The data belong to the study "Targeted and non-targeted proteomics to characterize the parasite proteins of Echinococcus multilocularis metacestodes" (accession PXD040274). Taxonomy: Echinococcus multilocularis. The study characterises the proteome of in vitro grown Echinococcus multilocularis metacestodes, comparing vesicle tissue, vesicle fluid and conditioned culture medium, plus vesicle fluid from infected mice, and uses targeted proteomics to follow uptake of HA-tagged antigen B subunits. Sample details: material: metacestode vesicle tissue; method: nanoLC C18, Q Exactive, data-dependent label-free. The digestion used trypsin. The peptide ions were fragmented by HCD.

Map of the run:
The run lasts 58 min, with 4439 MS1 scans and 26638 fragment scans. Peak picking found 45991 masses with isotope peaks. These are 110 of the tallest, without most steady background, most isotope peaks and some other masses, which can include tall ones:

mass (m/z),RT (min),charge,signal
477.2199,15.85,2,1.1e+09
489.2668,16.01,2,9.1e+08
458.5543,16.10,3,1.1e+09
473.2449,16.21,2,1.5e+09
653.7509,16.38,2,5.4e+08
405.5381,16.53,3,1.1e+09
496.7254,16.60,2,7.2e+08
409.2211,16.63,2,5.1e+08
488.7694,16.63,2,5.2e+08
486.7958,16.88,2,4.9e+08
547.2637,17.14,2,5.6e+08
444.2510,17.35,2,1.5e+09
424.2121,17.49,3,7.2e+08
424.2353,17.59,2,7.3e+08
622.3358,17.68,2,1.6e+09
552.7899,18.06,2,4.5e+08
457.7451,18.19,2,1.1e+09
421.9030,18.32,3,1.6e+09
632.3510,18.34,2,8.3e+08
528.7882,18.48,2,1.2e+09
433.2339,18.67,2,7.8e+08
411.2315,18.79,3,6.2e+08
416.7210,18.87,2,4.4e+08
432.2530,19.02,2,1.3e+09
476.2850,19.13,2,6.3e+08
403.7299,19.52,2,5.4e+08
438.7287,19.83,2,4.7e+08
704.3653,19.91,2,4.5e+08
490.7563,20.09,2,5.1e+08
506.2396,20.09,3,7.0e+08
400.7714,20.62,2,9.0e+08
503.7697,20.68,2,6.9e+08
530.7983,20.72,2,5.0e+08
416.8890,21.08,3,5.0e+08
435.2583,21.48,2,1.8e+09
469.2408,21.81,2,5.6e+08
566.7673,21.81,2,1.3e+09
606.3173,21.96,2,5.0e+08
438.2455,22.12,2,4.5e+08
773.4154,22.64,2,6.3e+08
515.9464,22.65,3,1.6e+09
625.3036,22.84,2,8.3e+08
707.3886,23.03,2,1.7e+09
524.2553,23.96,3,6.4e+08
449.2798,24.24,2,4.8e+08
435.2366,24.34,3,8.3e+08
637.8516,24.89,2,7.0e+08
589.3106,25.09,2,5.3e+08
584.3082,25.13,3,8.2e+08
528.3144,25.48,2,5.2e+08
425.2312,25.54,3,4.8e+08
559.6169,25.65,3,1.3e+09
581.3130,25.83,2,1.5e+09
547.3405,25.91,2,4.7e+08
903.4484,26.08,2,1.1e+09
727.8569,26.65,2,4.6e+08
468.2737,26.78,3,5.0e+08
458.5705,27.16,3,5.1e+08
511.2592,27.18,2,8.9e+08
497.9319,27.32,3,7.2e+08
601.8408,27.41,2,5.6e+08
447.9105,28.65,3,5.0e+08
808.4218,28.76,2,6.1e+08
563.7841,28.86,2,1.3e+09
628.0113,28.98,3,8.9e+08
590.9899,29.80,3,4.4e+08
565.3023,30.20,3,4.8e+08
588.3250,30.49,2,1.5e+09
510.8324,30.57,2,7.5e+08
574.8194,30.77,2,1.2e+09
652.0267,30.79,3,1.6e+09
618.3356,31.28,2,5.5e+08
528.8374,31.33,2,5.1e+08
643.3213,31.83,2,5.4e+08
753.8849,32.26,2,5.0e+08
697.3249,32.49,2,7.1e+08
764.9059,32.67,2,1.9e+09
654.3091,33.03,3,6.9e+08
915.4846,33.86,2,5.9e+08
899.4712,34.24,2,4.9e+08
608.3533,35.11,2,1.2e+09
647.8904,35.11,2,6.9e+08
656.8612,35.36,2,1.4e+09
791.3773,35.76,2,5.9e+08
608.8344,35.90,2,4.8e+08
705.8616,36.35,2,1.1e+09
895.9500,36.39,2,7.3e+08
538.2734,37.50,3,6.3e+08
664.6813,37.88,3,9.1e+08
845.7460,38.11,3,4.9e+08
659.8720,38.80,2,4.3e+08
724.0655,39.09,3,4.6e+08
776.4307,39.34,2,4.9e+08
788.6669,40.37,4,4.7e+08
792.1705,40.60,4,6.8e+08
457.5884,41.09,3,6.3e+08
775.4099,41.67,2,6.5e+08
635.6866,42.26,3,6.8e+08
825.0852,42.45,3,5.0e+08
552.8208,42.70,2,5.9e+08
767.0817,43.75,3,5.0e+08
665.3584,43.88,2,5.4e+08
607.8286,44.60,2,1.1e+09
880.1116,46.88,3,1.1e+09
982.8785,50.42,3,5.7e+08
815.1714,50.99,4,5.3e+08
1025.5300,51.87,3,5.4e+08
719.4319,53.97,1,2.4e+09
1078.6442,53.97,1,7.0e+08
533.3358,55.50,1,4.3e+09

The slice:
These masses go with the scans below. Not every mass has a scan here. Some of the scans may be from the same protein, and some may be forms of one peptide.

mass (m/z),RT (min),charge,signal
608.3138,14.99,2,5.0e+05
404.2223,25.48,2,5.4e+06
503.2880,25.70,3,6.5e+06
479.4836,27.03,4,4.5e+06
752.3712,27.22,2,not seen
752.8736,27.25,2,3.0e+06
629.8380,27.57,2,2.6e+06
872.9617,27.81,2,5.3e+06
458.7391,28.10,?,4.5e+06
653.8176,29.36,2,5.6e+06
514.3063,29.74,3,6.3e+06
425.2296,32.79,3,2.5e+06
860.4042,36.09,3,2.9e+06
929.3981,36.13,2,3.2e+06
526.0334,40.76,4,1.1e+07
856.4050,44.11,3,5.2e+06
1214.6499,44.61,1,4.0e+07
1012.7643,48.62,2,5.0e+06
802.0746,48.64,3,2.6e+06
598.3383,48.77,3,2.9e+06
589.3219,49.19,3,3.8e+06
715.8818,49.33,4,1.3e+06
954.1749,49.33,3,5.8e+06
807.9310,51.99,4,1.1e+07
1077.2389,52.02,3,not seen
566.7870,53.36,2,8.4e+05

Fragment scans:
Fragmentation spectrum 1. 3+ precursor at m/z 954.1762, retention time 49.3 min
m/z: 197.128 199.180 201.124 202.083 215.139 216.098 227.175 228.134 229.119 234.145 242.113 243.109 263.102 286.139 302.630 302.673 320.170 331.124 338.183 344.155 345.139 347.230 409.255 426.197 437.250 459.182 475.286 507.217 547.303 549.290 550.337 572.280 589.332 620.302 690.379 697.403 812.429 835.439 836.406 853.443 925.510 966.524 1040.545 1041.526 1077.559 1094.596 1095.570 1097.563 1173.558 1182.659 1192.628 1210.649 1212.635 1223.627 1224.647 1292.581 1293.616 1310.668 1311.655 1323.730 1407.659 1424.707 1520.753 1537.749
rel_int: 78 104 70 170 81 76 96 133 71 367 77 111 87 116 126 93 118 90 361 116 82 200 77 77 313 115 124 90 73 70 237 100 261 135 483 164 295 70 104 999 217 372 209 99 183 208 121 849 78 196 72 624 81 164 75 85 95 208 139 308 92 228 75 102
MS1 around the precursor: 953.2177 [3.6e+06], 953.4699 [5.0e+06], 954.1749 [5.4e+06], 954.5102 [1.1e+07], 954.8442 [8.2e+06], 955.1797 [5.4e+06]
What each peak is: 853.44 is y7; 1097.56 is b10; 1210.65 is b11; 690.38 is y6; 966.52 is y8; 234.15 is y2; 338.18 is b3; 437.25 is b4; 1323.73 is b12; 812.43 is b7; 589.33 is y5; 550.34 is b5; 1424.71 is y12; 925.51 is b8; 1040.55 is b9; 1094.60 is y9; 1310.67 is y11; 347.23 is y3; 1182.66 is a11; 1077.56 is y9-NH3; 202.08 is internal NS; 697.40 is b6; 1223.63 is y10; 228.13 is internal IN; 475.29 is y4; 320.17 is b3-H2O; 286.14 is internal LDG; 344.16 is internal TNQ; 459.18 is internal NSEQ; 243.11 is internal NQ; 199.18 is internal LL-CO; 836.41 is y7-NH3; 227.18 is internal LL; 1293.62 is y11-NH3; 1407.66 is y12-NH3; 331.12 is internal NSE; 507.22 is internal YTNQ; 263.10 is internal FD; 345.14 is internal SEQ; 1212.64 is y21^2; 409.26 is a4; 216.10 is internal TN; 1520.75 is y13-NH3; 1192.63 is b11-H2O; 229.12 is internal DL; 549.29 is b10^2; 835.44 is y7-H2O; 201.12 is b2
Leading candidate: VTHVLFDLDGLLINSEQIYTNQLSK (prob. 0.99)

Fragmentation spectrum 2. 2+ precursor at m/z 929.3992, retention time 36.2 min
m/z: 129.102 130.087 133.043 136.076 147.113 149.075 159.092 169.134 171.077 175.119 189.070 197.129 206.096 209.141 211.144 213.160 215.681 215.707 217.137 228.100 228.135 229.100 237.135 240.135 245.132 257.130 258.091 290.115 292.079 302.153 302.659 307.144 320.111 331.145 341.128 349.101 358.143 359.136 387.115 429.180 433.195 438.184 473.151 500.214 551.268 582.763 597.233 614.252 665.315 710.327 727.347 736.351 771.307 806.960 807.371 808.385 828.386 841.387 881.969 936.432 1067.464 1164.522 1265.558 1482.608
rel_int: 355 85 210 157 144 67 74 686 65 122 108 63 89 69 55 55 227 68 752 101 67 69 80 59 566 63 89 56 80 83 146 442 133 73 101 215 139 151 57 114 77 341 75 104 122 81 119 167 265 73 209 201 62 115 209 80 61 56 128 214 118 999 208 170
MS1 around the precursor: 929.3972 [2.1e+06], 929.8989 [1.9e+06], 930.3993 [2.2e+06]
What each peak is: 1164.52 is y10; 217.14 is a2; 245.13 is b2; 307.14 is y2; 129.10 is y1-H2O; 438.18 is y3; 665.32 is y5; 349.10 is internal MGC[Carbamidomethyl]; 936.43 is y8; 133.04 is imm C(cam); 807.37 is y7; 1265.56 is y11; 736.35 is y6; 1482.61 is y13; 359.14 is internal C[Carbamidomethyl]TP; 147.11 is y1; 358.14 is internal PME; 320.11 is internal MMG; 551.27 is y4; 1067.46 is y9; 429.18 is internal PMEA; 189.07 is internal MG; 500.21 is internal PMEAA; 341.13 is internal C[Carbamidomethyl]TP-H2O; 130.09 is y1-NH3; 582.76 is y10^2; 292.08 is internal MC[Carbamidomethyl]; 433.20 is b4; 229.10 is internal PM; 228.14 is internal NI; 290.12 is y2-NH3
Leading candidate: LMMGC[Carbamidomethyl]TPMEAANIMC[Carbamidomethyl]K (prob. 0.99)

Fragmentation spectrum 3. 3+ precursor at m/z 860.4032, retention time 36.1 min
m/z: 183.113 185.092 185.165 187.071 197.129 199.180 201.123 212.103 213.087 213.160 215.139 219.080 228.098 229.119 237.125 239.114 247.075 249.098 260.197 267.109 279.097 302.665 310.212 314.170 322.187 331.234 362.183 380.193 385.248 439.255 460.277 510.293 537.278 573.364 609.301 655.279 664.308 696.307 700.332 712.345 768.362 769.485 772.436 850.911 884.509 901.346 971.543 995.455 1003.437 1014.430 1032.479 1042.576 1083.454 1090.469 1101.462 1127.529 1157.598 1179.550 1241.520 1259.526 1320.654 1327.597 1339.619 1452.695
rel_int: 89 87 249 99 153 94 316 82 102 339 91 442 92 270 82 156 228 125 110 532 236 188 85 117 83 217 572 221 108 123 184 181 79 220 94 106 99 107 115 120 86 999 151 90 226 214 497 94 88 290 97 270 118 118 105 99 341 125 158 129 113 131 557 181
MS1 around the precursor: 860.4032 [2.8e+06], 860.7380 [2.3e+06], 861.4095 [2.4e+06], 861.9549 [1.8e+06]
What each peak is: 769.49 is y7; 971.54 is y9; 219.08 is a2; 1157.60 is y11; 213.16 is internal VL; 201.12 is internal LS; 1014.43 is b10; 1042.58 is y10; 185.17 is internal VL-CO; 279.10 is internal YD; 247.08 is b2; 884.51 is y8; 573.36 is y5; 331.23 is y3; 901.35 is b9; 460.28 is y4; 510.29 is internal PVLEA; 1241.52 is b13-H2O; 197.13 is internal PV; 1259.53 is b13; 439.26 is internal PVLE; 1083.45 is b11-H2O; 314.17 is internal LEA; 1320.65 is y12; 260.20 is y2; 385.25 is y7^2; 1101.46 is b11; 213.09 is internal DP; 187.07 is internal DA; 183.11 is internal LS-H2O; 185.09 is internal DP-CO; 310.21 is internal PVL
Leading candidate: DMSTTGHGNLSGTYDASDPVLEALK (prob. 0.99)

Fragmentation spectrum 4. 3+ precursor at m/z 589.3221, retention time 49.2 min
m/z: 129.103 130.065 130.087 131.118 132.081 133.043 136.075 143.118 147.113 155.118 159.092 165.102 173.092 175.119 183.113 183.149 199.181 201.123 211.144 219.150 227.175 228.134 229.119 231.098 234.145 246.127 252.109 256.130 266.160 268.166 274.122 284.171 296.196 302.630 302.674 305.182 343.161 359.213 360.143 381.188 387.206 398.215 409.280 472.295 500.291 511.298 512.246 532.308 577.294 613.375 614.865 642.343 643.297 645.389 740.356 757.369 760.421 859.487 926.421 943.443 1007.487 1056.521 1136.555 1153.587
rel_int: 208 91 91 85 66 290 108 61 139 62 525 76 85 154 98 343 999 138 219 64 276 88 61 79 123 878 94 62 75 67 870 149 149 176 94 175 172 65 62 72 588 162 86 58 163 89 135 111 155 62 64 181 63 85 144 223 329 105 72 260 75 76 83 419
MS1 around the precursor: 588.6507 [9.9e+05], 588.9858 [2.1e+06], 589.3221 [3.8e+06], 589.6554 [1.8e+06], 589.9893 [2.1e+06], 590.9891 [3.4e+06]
What each peak is: 199.18 is a2; 246.13 is internal LC[Carbamidomethyl]-CO; 274.12 is internal LC[Carbamidomethyl]; 387.21 is b3; 159.09 is imm W; 1153.59 is y9; 183.15 is internal IP-CO; 133.04 is imm C(cam); 227.18 is b2; 943.44 is y7; 757.37 is y6; 211.14 is internal IP; 129.10 is y1-H2O; 642.34 is y5; 500.29 is b4; 398.22 is y3; 577.29 is y9^2; 284.17 is y2; 147.11 is y1; 252.11 is internal NH; 130.09 is y1-NH3; 511.30 is y4; 228.13 is internal IN; 1136.56 is y9-NH3; 1056.52 is y8; 266.16 is y2-H2O; 381.19 is y3-NH3; 926.42 is y7-NH3; 359.21 is a3; 613.38 is b5; 472.30 is a4
Leading candidate: LLC[Carbamidomethyl]LIPLWDMINHK (prob. 0.99)

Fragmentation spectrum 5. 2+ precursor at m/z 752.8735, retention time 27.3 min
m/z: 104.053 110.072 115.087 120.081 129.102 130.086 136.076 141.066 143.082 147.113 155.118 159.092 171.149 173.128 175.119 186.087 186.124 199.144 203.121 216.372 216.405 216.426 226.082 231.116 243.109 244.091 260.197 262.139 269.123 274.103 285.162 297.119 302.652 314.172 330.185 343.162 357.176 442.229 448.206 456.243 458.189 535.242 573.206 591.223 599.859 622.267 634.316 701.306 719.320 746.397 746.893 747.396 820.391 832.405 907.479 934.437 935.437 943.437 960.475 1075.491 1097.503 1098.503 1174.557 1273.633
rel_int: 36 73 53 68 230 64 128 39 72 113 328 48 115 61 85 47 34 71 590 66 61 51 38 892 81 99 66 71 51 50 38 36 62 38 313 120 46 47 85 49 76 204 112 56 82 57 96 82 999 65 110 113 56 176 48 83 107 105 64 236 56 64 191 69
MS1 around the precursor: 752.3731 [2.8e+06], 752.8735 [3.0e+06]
What each peak is: 719.32 is y7; 231.12 is b2; 203.12 is a2; 330.19 is b3; 1075.49 is y10; 129.10 is y1-H2O; 535.24 is y5; 1174.56 is y11; 832.41 is y8; 343.16 is internal VDQ; 171.15 is internal VV-CO; 147.11 is y1; 943.44 is y9-NH3; 244.09 is internal DQ; 448.21 is y4; 701.31 is y7-H2O; 458.19 is internal PSSGE; 199.14 is internal VV; 262.14 is y2; 1273.63 is y12; 130.09 is y1-NH3; 960.48 is y9; 622.27 is y6; 274.10 is internal SGE; 456.24 is internal VDQL; 442.23 is internal VVDQ; 357.18 is internal DQL; 314.17 is internal VVD; 104.05 is imm M
Leading candidate: VMVVDQLPSSGEDK isolated at M+1 (prob. 0.99)

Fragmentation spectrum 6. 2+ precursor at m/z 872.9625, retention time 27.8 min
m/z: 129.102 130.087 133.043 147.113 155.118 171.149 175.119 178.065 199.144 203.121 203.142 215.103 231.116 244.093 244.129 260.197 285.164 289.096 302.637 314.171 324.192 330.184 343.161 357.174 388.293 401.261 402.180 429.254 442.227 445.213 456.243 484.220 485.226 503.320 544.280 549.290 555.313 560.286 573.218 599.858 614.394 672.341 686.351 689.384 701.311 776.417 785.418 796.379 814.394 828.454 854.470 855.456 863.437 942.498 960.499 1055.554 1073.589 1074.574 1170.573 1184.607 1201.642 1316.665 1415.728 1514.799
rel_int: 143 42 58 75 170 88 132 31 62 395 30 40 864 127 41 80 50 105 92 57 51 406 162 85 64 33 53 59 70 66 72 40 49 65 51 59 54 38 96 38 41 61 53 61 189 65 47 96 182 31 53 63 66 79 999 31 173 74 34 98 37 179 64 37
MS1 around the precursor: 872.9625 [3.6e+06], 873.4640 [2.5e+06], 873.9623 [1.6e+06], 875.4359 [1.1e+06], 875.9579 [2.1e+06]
What each peak is: 960.50 is y9; 231.12 is b2; 330.18 is b3; 203.12 is a2; 1316.67 is y12; 1073.59 is y10; 343.16 is internal VDQ; 129.10 is y1-H2O; 244.09 is internal DQ; 1184.61 is y11-NH3; 573.22 is internal PSSGED; 171.15 is internal VV-CO; 260.20 is y2; 942.50 is y9-H2O; 147.11 is y1; 456.24 is internal VDQL; 442.23 is internal VVDQ; 445.21 is internal MVVD; 863.44 is y8; 503.32 is y4; 776.42 is y7; 388.29 is y3; 1415.73 is y13; 199.14 is internal VV; 672.34 is b6; 689.38 is y6; 429.25 is b4; 314.17 is internal VVD; 544.28 is b5; 785.42 is b7; 130.09 is y1-NH3; 244.13 is internal DK; 215.10 is internal VD; 1201.64 is y11; 1514.80 is y14; 401.26 is a4; 1055.55 is y10-H2O
Leading candidate: VMVVDQLPSSGEDKIK (prob. 0.99)

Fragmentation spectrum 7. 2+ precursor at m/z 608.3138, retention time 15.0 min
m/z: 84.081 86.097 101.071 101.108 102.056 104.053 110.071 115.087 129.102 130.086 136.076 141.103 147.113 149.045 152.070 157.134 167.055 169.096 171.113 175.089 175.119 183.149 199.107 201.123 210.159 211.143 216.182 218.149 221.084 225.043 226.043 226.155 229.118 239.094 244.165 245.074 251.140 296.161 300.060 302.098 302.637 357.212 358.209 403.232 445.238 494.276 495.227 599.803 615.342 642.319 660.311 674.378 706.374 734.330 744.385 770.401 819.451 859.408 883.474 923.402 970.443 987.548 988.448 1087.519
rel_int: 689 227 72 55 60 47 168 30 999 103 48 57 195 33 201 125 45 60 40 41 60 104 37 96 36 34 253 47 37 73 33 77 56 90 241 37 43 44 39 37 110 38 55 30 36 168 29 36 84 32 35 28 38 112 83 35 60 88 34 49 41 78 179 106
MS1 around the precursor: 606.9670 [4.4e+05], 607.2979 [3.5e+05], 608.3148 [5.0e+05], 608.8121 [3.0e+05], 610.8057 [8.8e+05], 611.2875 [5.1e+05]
What each peak is: 129.10 is y1-H2O; 84.08 is imm K-NH3; 244.17 is y2; 86.10 is imm L/I; 147.11 is y1; 988.45 is y9; 1087.52 is y10; 130.09 is y1-NH3; 859.41 is y8; 615.34 is y6; 744.39 is y7; 226.16 is y2-H2O; 102.06 is imm E; 358.21 is y3; 101.11 is a1; 970.44 is y9-H2O; 357.21 is b3; 302.10 is internal DEG; 599.80 is precursor-NH3^2; 210.16 is b2-H2O; 445.24 is y4; 211.14 is b2-NH3
Leading candidate: KVEDEGLSNPK (prob. 0.99)

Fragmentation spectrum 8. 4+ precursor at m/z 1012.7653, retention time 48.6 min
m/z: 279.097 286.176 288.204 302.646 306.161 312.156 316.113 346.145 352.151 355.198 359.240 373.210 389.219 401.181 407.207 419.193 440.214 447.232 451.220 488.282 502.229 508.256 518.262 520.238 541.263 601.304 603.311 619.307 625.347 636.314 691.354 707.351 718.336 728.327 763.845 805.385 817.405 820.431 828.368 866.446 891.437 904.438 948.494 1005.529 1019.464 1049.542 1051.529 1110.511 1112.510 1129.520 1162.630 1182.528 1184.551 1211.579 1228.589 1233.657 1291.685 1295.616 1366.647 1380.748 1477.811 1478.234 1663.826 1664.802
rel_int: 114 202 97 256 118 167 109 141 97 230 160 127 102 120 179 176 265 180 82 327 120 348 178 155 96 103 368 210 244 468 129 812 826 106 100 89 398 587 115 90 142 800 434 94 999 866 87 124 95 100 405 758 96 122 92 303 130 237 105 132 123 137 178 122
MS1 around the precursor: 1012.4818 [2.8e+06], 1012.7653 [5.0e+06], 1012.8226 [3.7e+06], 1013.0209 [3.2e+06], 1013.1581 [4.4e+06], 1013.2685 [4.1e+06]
What each peak is: none
Leading candidate: no reliable match
A peptide near this m/z would explain some peaks: VMDPYKASYGVEDAEFAITQLAQTTMR [z=3] - 306.16 is y2; 346.15 is b3; 407.21 is y3; 508.26 is y4; 636.31 is y5; 707.35 is y6; 820.43 is y7; 948.49 is y8; 1049.54 is y9; 1112.51 is b10; 1162.63 is y10; 1211.58 is b11; 1233.66 is y11

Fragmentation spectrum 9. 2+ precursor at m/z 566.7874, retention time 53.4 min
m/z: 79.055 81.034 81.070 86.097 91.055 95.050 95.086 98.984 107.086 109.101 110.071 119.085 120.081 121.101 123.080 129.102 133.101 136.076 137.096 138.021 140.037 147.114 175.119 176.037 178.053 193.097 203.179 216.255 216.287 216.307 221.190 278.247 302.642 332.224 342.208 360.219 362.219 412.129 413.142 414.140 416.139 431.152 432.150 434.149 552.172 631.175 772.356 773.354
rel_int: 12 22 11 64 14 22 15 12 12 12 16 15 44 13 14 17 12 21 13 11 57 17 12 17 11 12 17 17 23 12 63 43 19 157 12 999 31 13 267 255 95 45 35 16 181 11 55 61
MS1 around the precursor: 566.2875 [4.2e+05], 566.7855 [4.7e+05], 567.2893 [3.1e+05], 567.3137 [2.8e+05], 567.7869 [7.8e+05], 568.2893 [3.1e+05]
What each peak is: none
Leading candidate: not identified

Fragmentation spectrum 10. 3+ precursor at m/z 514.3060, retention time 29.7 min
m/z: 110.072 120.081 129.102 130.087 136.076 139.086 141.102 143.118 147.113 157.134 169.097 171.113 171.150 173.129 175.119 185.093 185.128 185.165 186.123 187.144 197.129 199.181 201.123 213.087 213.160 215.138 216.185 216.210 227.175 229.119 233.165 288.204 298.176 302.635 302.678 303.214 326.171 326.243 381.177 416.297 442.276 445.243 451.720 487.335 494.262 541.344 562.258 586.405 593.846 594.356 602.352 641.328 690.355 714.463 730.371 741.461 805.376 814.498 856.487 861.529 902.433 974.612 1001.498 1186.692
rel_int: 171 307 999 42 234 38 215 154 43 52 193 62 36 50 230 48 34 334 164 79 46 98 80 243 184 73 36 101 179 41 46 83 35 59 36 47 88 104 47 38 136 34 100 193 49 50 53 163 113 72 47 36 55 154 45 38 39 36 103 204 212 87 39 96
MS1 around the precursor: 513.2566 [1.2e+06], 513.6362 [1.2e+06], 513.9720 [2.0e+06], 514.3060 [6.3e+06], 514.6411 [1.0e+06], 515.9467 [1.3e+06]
What each peak is: 120.08 is imm F; 175.12 is y1; 861.53 is y7; 169.10 is b2-NH3; 487.34 is y4; 186.12 is b2; 586.41 is y5; 714.46 is y6; 593.85 is y10^2; 1186.69 is y10; 326.17 is internal PDI; 974.61 is y8; 494.26 is internal PAPDI; 381.18 is internal PAPD; 303.21 is y2; 416.30 is y3; 641.33 is internal PAPDIF
Leading candidate: GKPAPDIFQVALKR isolated at M+1 (prob. 0.99)

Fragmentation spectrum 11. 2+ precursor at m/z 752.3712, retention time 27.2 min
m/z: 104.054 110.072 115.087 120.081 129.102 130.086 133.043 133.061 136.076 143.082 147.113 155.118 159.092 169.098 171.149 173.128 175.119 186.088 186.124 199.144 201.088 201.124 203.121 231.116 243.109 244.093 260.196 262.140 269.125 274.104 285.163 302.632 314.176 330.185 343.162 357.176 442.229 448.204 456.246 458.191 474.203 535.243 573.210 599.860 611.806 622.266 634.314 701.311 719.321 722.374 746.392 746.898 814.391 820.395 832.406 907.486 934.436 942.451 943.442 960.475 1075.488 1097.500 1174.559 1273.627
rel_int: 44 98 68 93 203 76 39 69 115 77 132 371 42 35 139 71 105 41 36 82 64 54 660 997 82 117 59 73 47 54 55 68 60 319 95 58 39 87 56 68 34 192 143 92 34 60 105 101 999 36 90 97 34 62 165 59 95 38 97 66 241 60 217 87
Compared with scan 6, the neutral mass is about 241.18 Da lighter. Shared peaks include scan 6's b2, b3 and y1. Moved by the same mass: scan 6's y4 to 262.14 (y2 here), y6 to 448.20 (y4 here), y8 to 622.27 (y6 here), y9 to 719.32 (y7 here), y10 to 832.41 (y8 here).
What each peak is: 719.32 is y7; 231.12 is b2; 203.12 is a2; 330.19 is b3; 1075.49 is y10; 1174.56 is y11; 129.10 is y1-H2O; 832.41 is y8; 171.15 is internal VV-CO; 147.11 is y1; 244.09 is internal DQ; 701.31 is y7-H2O; 943.44 is y9-NH3; 343.16 is internal VDQ; 448.20 is y4; 1273.63 is y12; 199.14 is internal VV; 130.09 is y1-NH3; 262.14 is y2; 458.19 is internal PSSGE; 622.27 is y6; 357.18 is internal DQL; 456.25 is internal VDQL; 274.10 is internal SGE; 104.05 is imm M; 442.23 is internal VVDQ; 942.45 is y9-H2O; 814.39 is y8-H2O
Leading candidate: VMVVDQLPSSGEDK (prob. 0.99)

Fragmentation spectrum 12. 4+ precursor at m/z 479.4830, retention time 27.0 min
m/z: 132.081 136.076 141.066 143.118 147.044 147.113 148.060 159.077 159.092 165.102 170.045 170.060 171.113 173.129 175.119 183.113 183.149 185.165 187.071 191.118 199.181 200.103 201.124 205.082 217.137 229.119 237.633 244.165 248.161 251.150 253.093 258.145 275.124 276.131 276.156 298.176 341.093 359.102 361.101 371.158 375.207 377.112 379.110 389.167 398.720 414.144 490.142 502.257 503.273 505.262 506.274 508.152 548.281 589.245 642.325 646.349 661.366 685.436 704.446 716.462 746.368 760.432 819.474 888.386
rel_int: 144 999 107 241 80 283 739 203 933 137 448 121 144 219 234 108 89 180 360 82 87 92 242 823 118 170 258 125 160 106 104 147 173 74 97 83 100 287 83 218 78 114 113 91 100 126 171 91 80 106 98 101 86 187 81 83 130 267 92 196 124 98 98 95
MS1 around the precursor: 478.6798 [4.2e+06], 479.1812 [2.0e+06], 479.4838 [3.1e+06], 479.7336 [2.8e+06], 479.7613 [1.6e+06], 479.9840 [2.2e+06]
What each peak is: 159.09 is imm W; 147.11 is y1; 371.16 is b3-H2O; 275.12 is b2; 248.16 is y2; 505.26 is y5; 389.17 is b3; 502.26 is b4; 642.33 is y6
Leading candidate: HHNIEWDLDLHAGETK (prob. 0.90)

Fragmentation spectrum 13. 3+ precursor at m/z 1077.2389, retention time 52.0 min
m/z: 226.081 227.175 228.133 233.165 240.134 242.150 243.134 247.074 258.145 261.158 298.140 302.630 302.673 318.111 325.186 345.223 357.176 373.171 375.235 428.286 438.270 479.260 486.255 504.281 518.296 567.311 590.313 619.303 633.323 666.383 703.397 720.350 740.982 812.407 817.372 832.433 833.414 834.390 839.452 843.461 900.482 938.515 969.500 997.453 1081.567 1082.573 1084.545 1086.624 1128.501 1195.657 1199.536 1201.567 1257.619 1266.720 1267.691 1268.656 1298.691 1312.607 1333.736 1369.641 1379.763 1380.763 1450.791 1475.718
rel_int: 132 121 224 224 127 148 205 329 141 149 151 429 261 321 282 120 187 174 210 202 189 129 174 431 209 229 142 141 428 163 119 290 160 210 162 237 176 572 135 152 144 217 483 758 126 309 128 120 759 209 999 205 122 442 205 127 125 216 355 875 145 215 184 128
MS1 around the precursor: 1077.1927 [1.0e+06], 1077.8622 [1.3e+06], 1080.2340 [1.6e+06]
What each peak is: 969.50 is y8; 1266.72 is y11; 633.32 is b5; 1082.57 is y9; 832.43 is y7; 233.17 is a2; 1380.76 is y12 M+1; 518.30 is b4; 1195.66 is y10; 357.18 is b6-NH3^2; 486.26 is y4-NH3; 373.17 is y3-NH3; 843.46 is b7; 261.16 is b2; 1379.76 is y12; 590.31 is y5; 258.15 is y2-H2O; 1298.69 is y24^2; 703.40 is y6
Leading candidate: FLKEDPLFSGMDN[Deamidated]VALAIALLHELSLNEK isolated at M+1 (prob. 0.50); or FLKEDPLFSGMDNVALAIALLHELSLNEK isolated at M+2 (prob. 0.35)
The 1 Da shift has two readings: isotope or deamidation.

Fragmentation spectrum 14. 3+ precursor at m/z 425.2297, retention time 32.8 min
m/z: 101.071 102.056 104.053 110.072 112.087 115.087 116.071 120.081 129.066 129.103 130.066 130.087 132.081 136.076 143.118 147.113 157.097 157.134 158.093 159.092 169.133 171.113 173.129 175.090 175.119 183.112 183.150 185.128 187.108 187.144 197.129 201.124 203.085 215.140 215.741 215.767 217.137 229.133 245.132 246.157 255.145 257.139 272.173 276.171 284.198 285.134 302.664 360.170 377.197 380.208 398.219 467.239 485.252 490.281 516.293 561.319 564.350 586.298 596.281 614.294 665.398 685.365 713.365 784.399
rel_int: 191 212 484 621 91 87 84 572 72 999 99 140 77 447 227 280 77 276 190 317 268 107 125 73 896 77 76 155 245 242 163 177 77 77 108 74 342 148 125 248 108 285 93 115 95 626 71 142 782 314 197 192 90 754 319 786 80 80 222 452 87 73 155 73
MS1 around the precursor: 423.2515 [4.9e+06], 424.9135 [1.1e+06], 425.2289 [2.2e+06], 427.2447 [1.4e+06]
What each peak is: 175.12 is y1; 561.32 is y5; 377.20 is y3; 490.28 is y4; 285.13 is b2; 110.07 is imm H; 120.08 is imm F; 104.05 is imm M; 614.29 is b5; 217.14 is internal LM-CO; 380.21 is b3-H2O; 257.14 is a2; 157.13 is internal AL-CO; 246.16 is y2; 143.12 is internal VA-CO; 596.28 is b5-H2O; 102.06 is imm E; 398.22 is b3; 467.24 is b4-H2O; 158.09 is y1-NH3; 201.12 is internal LS; 713.37 is b6; 185.13 is internal AL; 229.13 is y2-NH3; 360.17 is y3-NH3; 173.13 is internal LS-CO; 245.13 is internal LM; 171.11 is internal VA; 284.20 is internal VAL; 112.09 is imm R-NH3; 485.25 is b4; 586.30 is a5; 203.09 is internal MA; 183.11 is internal LS-H2O; 685.37 is a6; 784.40 is b7; 175.09 is internal MA-CO
Leading candidate: HFLSEVALMAR (prob. 0.99)

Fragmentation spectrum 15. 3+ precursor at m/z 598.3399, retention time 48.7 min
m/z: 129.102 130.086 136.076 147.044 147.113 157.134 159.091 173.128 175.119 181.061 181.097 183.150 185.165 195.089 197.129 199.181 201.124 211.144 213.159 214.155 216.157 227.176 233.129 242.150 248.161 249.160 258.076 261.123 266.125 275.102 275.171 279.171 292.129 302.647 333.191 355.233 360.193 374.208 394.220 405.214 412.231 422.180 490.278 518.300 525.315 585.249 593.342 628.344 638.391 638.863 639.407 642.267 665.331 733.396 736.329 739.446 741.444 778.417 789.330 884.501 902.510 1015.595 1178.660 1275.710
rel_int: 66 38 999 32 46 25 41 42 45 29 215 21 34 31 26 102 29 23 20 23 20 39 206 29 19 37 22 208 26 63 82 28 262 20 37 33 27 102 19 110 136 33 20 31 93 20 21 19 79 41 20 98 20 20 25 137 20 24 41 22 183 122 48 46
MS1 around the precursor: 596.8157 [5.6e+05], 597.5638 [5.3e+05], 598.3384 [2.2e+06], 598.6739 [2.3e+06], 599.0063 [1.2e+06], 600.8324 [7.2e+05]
What each peak is: 136.08 is imm Y; 292.13 is b2; 261.12 is internal PY; 233.13 is internal PY-CO; 902.51 is y8; 739.45 is y7; 412.23 is y4; 1015.60 is y9; 405.21 is b3; 199.18 is internal LL-CO; 374.21 is internal LPY; 525.32 is y5; 275.17 is y3; 129.10 is y1-H2O; 275.10 is b2-NH3; 1178.66 is y10; 1275.71 is y11; 147.11 is y1; 227.18 is internal LL; 130.09 is y1-NH3; 355.23 is internal QLL; 195.09 is internal HG; 518.30 is b4; 201.12 is y2-NH3; 242.15 is internal QL; 266.13 is internal HGA; 778.42 is b6; 211.14 is internal LP; 214.16 is internal QL-CO; 884.50 is y8-H2O; 183.15 is internal LP-CO; 394.22 is y4-H2O
Leading candidate: YQLLPYLYTLLHGAK (prob. 0.99)

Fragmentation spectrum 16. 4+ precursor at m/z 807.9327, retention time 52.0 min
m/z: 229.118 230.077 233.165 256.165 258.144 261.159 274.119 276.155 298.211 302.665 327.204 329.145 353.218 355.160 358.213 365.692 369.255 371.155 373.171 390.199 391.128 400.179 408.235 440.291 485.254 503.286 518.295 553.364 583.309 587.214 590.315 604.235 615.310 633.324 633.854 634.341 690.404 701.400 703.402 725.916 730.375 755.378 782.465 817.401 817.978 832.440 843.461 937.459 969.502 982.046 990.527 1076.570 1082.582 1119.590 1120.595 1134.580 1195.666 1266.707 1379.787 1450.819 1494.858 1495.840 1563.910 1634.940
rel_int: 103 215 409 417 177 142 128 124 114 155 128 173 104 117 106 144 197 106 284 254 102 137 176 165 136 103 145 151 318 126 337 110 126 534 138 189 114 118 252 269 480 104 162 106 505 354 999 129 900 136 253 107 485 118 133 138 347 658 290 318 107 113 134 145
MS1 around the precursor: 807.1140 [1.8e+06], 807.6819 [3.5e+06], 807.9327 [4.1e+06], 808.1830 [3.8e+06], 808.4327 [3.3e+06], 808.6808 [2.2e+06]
What each peak is: 843.46 is b7; 969.50 is y8; 1266.71 is y11; 633.32 is b5; 817.98 is y15^2; 1082.58 is y9; 730.38 is b6; 256.17 is internal ALA; 233.17 is a2; 832.44 is y7; 1195.67 is y10; 590.32 is y5; 1450.82 is y13; 1379.79 is y12; 373.17 is y3-NH3; 725.92 is y13^2; 390.20 is y3; 990.53 is b8; 703.40 is y6; 230.08 is internal DN; 258.14 is y2-H2O; 329.15 is internal DNV; 782.47 is y14^2; 1634.94 is y15; 518.30 is b4; 365.69 is b6^2; 261.16 is b2; 633.85 is y11^2; 1134.58 is b10; 485.25 is y8^2; 982.05 is y18^2; 1563.91 is y14; 615.31 is b5-H2O; 276.16 is y2; 1119.59 is y21^2; 690.40 is y12^2; 298.21 is internal LAI; 1076.57 is precursor^3; 358.21 is internal PLF; 503.29 is y4; 391.13 is internal SGMD
Leading candidate: FLKEDPLFSGMDNVALAIALLHELSLNEK isolated at M+1 (prob. 0.99)

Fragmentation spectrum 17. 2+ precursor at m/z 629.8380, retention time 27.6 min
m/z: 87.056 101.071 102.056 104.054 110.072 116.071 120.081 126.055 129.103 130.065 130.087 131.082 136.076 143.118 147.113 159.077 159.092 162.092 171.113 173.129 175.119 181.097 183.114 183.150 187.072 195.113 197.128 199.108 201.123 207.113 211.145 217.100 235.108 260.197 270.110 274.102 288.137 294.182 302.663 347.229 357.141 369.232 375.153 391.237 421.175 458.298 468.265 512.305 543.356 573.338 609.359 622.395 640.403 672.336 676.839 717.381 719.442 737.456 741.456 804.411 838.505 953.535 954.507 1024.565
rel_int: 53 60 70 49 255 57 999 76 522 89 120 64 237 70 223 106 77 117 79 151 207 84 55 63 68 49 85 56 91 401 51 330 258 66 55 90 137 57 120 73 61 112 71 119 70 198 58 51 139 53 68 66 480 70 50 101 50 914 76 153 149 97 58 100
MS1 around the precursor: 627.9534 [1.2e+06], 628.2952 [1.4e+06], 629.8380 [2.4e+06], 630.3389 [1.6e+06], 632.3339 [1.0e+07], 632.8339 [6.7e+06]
What each peak is: 120.08 is imm F; 737.46 is y7; 129.10 is y1-H2O; 640.40 is y6; 207.11 is a2; 217.10 is b2-H2O; 235.11 is b2; 147.11 is y1; 173.13 is internal SI-CO; 838.51 is y8; 543.36 is y5; 288.14 is b3-H2O; 130.09 is y1-NH3; 391.24 is internal PPPV; 369.23 is y7^2; 159.08 is internal SA; 1024.57 is y10; 953.54 is y9; 201.12 is internal SI; 274.10 is internal SAD; 197.13 is internal PV; 181.10 is internal TP-H2O; 171.11 is internal TP-CO; 347.23 is y3; 375.15 is internal SADT; 421.18 is b4; 187.07 is internal AD; 260.20 is y2; 622.40 is y6-H2O; 131.08 is internal SA-CO; 468.27 is y9-H2O^2; 294.18 is internal PPV; 199.11 is internal TP; 183.11 is internal SI-H2O; 719.44 is y7-H2O; 195.11 is internal PP
Leading candidate: FSADTPPPVSIK (prob. 0.99)

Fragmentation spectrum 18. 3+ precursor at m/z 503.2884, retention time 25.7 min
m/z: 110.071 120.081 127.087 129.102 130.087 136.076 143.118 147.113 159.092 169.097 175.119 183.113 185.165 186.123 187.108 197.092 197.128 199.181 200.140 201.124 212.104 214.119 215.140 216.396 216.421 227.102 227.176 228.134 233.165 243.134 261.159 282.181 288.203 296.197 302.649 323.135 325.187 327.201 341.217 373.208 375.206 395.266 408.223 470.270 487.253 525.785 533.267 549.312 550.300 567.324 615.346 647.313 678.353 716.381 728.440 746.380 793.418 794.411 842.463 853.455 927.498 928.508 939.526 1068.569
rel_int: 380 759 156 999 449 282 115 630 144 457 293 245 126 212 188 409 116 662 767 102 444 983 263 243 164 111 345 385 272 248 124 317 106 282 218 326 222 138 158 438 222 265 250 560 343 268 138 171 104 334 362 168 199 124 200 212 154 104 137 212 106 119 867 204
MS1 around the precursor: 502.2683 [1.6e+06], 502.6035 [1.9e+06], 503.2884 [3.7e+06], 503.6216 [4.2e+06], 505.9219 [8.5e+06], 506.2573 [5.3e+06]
What each peak is: 129.10 is y1-H2O; 214.12 is b2; 939.53 is y8; 147.11 is y1; 470.27 is y8^2; 130.09 is y1-NH3; 373.21 is y3; 197.09 is b2-NH3; 615.35 is y5; 487.25 is y4; 567.32 is internal PNIKN; 525.79 is y9-H2O^2; 325.19 is internal PNI; 186.12 is a2; 1068.57 is y9; 187.11 is y3^2; 341.22 is internal NLI; 327.20 is b3
Leading candidate: VNLIEPNIKNPEK (prob. 0.99)

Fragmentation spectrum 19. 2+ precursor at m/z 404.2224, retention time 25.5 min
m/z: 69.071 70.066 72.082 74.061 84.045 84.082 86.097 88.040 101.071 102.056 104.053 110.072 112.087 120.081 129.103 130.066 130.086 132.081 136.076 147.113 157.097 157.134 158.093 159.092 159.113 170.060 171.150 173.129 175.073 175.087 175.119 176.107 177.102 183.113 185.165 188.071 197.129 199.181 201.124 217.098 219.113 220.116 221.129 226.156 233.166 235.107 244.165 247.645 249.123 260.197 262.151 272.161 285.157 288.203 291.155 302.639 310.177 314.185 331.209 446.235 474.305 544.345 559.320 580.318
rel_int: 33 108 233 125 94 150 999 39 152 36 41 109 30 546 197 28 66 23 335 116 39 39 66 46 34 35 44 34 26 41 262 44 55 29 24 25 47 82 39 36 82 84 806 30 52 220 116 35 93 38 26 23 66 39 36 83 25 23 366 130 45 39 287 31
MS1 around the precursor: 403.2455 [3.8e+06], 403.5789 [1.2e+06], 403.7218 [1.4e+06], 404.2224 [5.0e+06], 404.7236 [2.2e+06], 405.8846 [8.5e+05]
What each peak is: 86.10 is imm L/I; 221.13 is a2; 120.08 is imm F; 331.21 is y3; 559.32 is y5; 175.12 is y1; 72.08 is imm V; 129.10 is internal GV-CO; 446.24 is y4; 74.06 is a1; 249.12 is b2; 158.09 is y1-NH3; 88.04 is imm D; 157.10 is internal GV; 112.09 is imm R-NH3; 314.19 is y3-NH3
Leading candidate: TFLDGVR (prob. 0.95)

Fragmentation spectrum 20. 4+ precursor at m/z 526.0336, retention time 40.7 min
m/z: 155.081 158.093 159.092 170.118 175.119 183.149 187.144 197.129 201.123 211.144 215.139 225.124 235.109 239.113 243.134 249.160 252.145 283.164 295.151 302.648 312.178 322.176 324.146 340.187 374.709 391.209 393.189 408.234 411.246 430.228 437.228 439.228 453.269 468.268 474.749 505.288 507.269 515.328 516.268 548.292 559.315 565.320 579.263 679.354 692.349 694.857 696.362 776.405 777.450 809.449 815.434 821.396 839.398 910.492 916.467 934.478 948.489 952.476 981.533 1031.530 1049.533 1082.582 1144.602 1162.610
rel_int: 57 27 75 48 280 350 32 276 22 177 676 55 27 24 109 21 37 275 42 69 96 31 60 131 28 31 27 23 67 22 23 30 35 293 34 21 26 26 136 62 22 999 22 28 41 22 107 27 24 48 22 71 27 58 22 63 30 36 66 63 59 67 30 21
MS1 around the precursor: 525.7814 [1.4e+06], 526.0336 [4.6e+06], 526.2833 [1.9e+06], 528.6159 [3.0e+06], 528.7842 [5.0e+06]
What each peak is: 565.32 is y5; 215.14 is a2; 183.15 is internal LP-CO; 468.27 is y4; 175.12 is y1; 283.16 is y5^2; 211.14 is internal LP; 340.19 is b3; 243.13 is b2; 696.36 is y6; 312.18 is y2; 159.09 is imm W; 411.25 is y3; 1082.58 is y10; 981.53 is y9; 548.29 is y5-NH3; 324.15 is internal WH; 910.49 is y8; 155.08 is internal PG; 225.12 is b2-H2O; 809.45 is y7; 295.15 is y2-NH3; 453.27 is b4; 322.18 is b3-H2O; 391.21 is internal PGVH; 158.09 is y1-NH3; 776.41 is internal PLEIWH; 239.11 is internal HT; 437.23 is internal IWH
Leading candidate: ELPLEIWHTATLMPGVHR isolated at M+1 (prob. 0.99)

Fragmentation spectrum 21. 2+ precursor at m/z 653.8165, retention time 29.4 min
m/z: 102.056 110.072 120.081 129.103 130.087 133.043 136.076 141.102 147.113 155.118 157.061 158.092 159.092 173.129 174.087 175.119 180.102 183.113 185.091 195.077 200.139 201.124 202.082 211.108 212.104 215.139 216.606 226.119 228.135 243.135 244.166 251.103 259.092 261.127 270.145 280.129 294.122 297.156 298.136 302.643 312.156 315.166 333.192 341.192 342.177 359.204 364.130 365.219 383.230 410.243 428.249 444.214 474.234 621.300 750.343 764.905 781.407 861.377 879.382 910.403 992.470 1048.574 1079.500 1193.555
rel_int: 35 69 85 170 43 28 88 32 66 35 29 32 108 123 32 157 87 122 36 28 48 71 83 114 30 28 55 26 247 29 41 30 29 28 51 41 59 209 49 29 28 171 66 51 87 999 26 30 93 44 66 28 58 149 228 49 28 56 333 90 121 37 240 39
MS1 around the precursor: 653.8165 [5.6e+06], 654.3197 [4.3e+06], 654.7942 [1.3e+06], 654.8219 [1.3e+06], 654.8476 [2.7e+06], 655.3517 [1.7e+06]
What each peak is: 359.20 is y3; 879.38 is y7; 228.14 is b2; 1079.50 is y9; 750.34 is y6; 297.16 is b3-H2O; 315.17 is b3; 175.12 is y1; 621.30 is y5; 173.13 is internal SL-CO; 183.11 is internal SL-H2O; 992.47 is y8; 211.11 is b2-NH3; 342.18 is y3-NH3; 120.08 is imm F; 202.08 is internal NS; 201.12 is internal SL; 428.25 is b4; 474.23 is y4; 861.38 is y7-H2O; 341.19 is y3-H2O; 298.14 is b3-NH3; 200.14 is a2; 410.24 is b4-H2O; 1193.56 is y10; 185.09 is internal PS; 102.06 is imm E; 158.09 is y1-NH3; 174.09 is internal NS-CO; 243.14 is internal LE; 259.09 is internal EE; 302.64 is y5-NH3^2; 215.14 is internal LE-CO
Leading candidate: LNSLEEFDPSR (prob. 0.99)

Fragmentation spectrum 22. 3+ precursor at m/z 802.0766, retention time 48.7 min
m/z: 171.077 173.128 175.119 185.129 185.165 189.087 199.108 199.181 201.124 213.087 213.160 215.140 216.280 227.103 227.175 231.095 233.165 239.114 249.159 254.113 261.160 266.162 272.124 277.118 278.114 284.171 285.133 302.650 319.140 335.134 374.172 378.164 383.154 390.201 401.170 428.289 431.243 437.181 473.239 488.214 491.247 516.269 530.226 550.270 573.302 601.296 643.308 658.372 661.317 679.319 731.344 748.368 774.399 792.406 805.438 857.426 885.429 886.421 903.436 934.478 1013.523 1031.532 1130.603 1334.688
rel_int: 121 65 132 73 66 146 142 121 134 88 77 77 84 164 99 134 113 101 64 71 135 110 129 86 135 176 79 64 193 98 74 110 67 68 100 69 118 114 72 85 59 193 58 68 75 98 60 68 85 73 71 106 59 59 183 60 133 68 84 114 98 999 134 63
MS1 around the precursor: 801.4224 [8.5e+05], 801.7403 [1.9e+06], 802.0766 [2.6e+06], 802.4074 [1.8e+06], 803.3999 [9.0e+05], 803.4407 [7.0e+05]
What each peak is: 1031.53 is y8; 319.14 is internal NGF; 516.27 is y8^2; 805.44 is y6; 284.17 is y2; 227.10 is internal PE; 189.09 is b2; 199.11 is internal PE-CO; 278.11 is internal YN; 261.16 is internal FL; 1130.60 is y9; 231.10 is internal TE; 272.12 is b3-H2O; 199.18 is internal LL-CO; 171.08 is b2-H2O; 431.24 is y3; 934.48 is y7; 233.17 is internal FL-CO; 266.16 is y2-H2O; 378.16 is internal TEF; 748.37 is internal PEFNLF; 401.17 is b4-H2O; 227.18 is internal LL; 601.30 is internal PEFNL; 1013.52 is y8-H2O; 335.13 is internal YNG; 213.09 is internal TE-H2O; 277.12 is internal EF; 488.21 is internal PEFN; 661.32 is b6-H2O; 285.13 is internal FH; 374.17 is internal PEF; 473.24 is internal FVPE; 658.37 is y5; 390.20 is internal EFL; 1334.69 is y11; 774.40 is b7-H2O; 491.25 is internal TEFL; 792.41 is b7
Leading candidate: TSTEFLLYNGFVPEFNLFHK isolated at M+1 (prob. 0.95)

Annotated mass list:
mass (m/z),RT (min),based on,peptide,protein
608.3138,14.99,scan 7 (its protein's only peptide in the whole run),KVEDEGLSNPK,Lsm14b protein (A0A068Y407) (rests on one peptide)
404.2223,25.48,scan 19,TFLDGVR,N-acyl-aliphatic-L-amino acid amidohydrolase (A0A068YAL0)
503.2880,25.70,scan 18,VNLIEPNIKNPEK,Protein F37C4.5 (A0A068YA85)
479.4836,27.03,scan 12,HHNIEWDLDLHAGETK,Protein F37C4.5 (A0A068YA85)
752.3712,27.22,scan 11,VMVVDQLPSSGEDK,Protein F37C4.5 (A0A068YA85)
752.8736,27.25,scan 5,VMVVDQLPSSGEDK isolated at M+1,Protein F37C4.5 (A0A068YA85)
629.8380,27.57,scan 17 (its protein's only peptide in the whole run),FSADTPPPVSIK,Mitochondrial import inner membrane translocase subunit Tim21 (A0A087VXM4) (rests on one peptide)
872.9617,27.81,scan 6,VMVVDQLPSSGEDKIK,Protein F37C4.5 (A0A068YA85)
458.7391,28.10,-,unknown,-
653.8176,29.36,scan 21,LNSLEEFDPSR,Haloacid dehalogenase hydrolase (A0A068XUC4)
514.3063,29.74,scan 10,GKPAPDIFQVALKR isolated at M+1,Haloacid dehalogenase hydrolase (A0A068XUC4)
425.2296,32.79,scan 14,HFLSEVALMAR,N-acyl-aliphatic-L-amino acid amidohydrolase (A0A068YAL0)
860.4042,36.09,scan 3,DMSTTGHGNLSGTYDASDPVLEALK,N-acyl-aliphatic-L-amino acid amidohydrolase (A0A068YAL0)
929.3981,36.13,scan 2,LMMGC[Carbamidomethyl]TPMEAANIMC[Carbamidomethyl]K,Haloacid dehalogenase hydrolase (A0A068XUC4)
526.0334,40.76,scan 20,ELPLEIWHTATLMPGVHR isolated at M+1,Haloacid dehalogenase hydrolase (A0A068XUC4)
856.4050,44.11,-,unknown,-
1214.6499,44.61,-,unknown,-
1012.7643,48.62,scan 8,unknown,-
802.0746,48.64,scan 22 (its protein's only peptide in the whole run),TSTEFLLYNGFVPEFNLFHK isolated at M+1,protein-histidine N-methyltransferase (A0A068YCA2) (rests on one peptide)
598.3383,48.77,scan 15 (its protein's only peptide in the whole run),YQLLPYLYTLLHGAK,Lysosomal alpha glucosidase (A0A077RD32) (rests on one peptide)
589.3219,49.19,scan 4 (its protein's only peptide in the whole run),LLC[Carbamidomethyl]LIPLWDMINHK,protein-histidine N-methyltransferase (A0A068YCA2) (rests on one peptide)
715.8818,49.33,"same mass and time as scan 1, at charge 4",VTHVLFDLDGLLINSEQIYTNQLSK,Haloacid dehalogenase hydrolase (A0A068XUC4)
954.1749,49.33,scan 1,VTHVLFDLDGLLINSEQIYTNQLSK,Haloacid dehalogenase hydrolase (A0A068XUC4)
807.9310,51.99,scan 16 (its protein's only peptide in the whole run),FLKEDPLFSGMDNVALAIALLHELSLNEK isolated at M+1,protein-histidine N-methyltransferase (A0A068YCA2) (rests on one peptide)
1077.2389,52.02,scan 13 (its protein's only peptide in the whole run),FLKEDPLFSGMDN[Deamidated]VALAIALLHELSLNEK isolated at M+1 (uncertain),protein-histidine N-methyltransferase (A0A068YCA2) (rests on one peptide)
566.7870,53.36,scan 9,unknown,-

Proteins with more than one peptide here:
- Scans 1, 2, 10, 20 and 21: 5 peptides of Haloacid dehalogenase hydrolase (EmuJ_001188500, A0A068XUC4). These scans cover residues 7-31, 47-62, 80-97, 149-162 and 222-232 of its 238 residues.
- Scans 3, 14 and 19: 3 peptides of N-acyl-aliphatic-L-amino acid amidohydrolase (A0A068YAL0). These scans cover residues 324-348, 411-417 and 421-431 of its 432 residues.
- Scans 4, 13, 16 and 22: 3 peptides of protein-histidine N-methyltransferase (EmuJ_000849700, A0A068YCA2). These scans cover residues 155-183, 283-296 and 333-352 of its 505 residues.
- Scans 5, 6, 11, 12 and 18: 4 peptides of Protein F37C4.5 (A0A068YA85). These scans cover residues 972-1000 and 1012-1027 of its 1050 residues.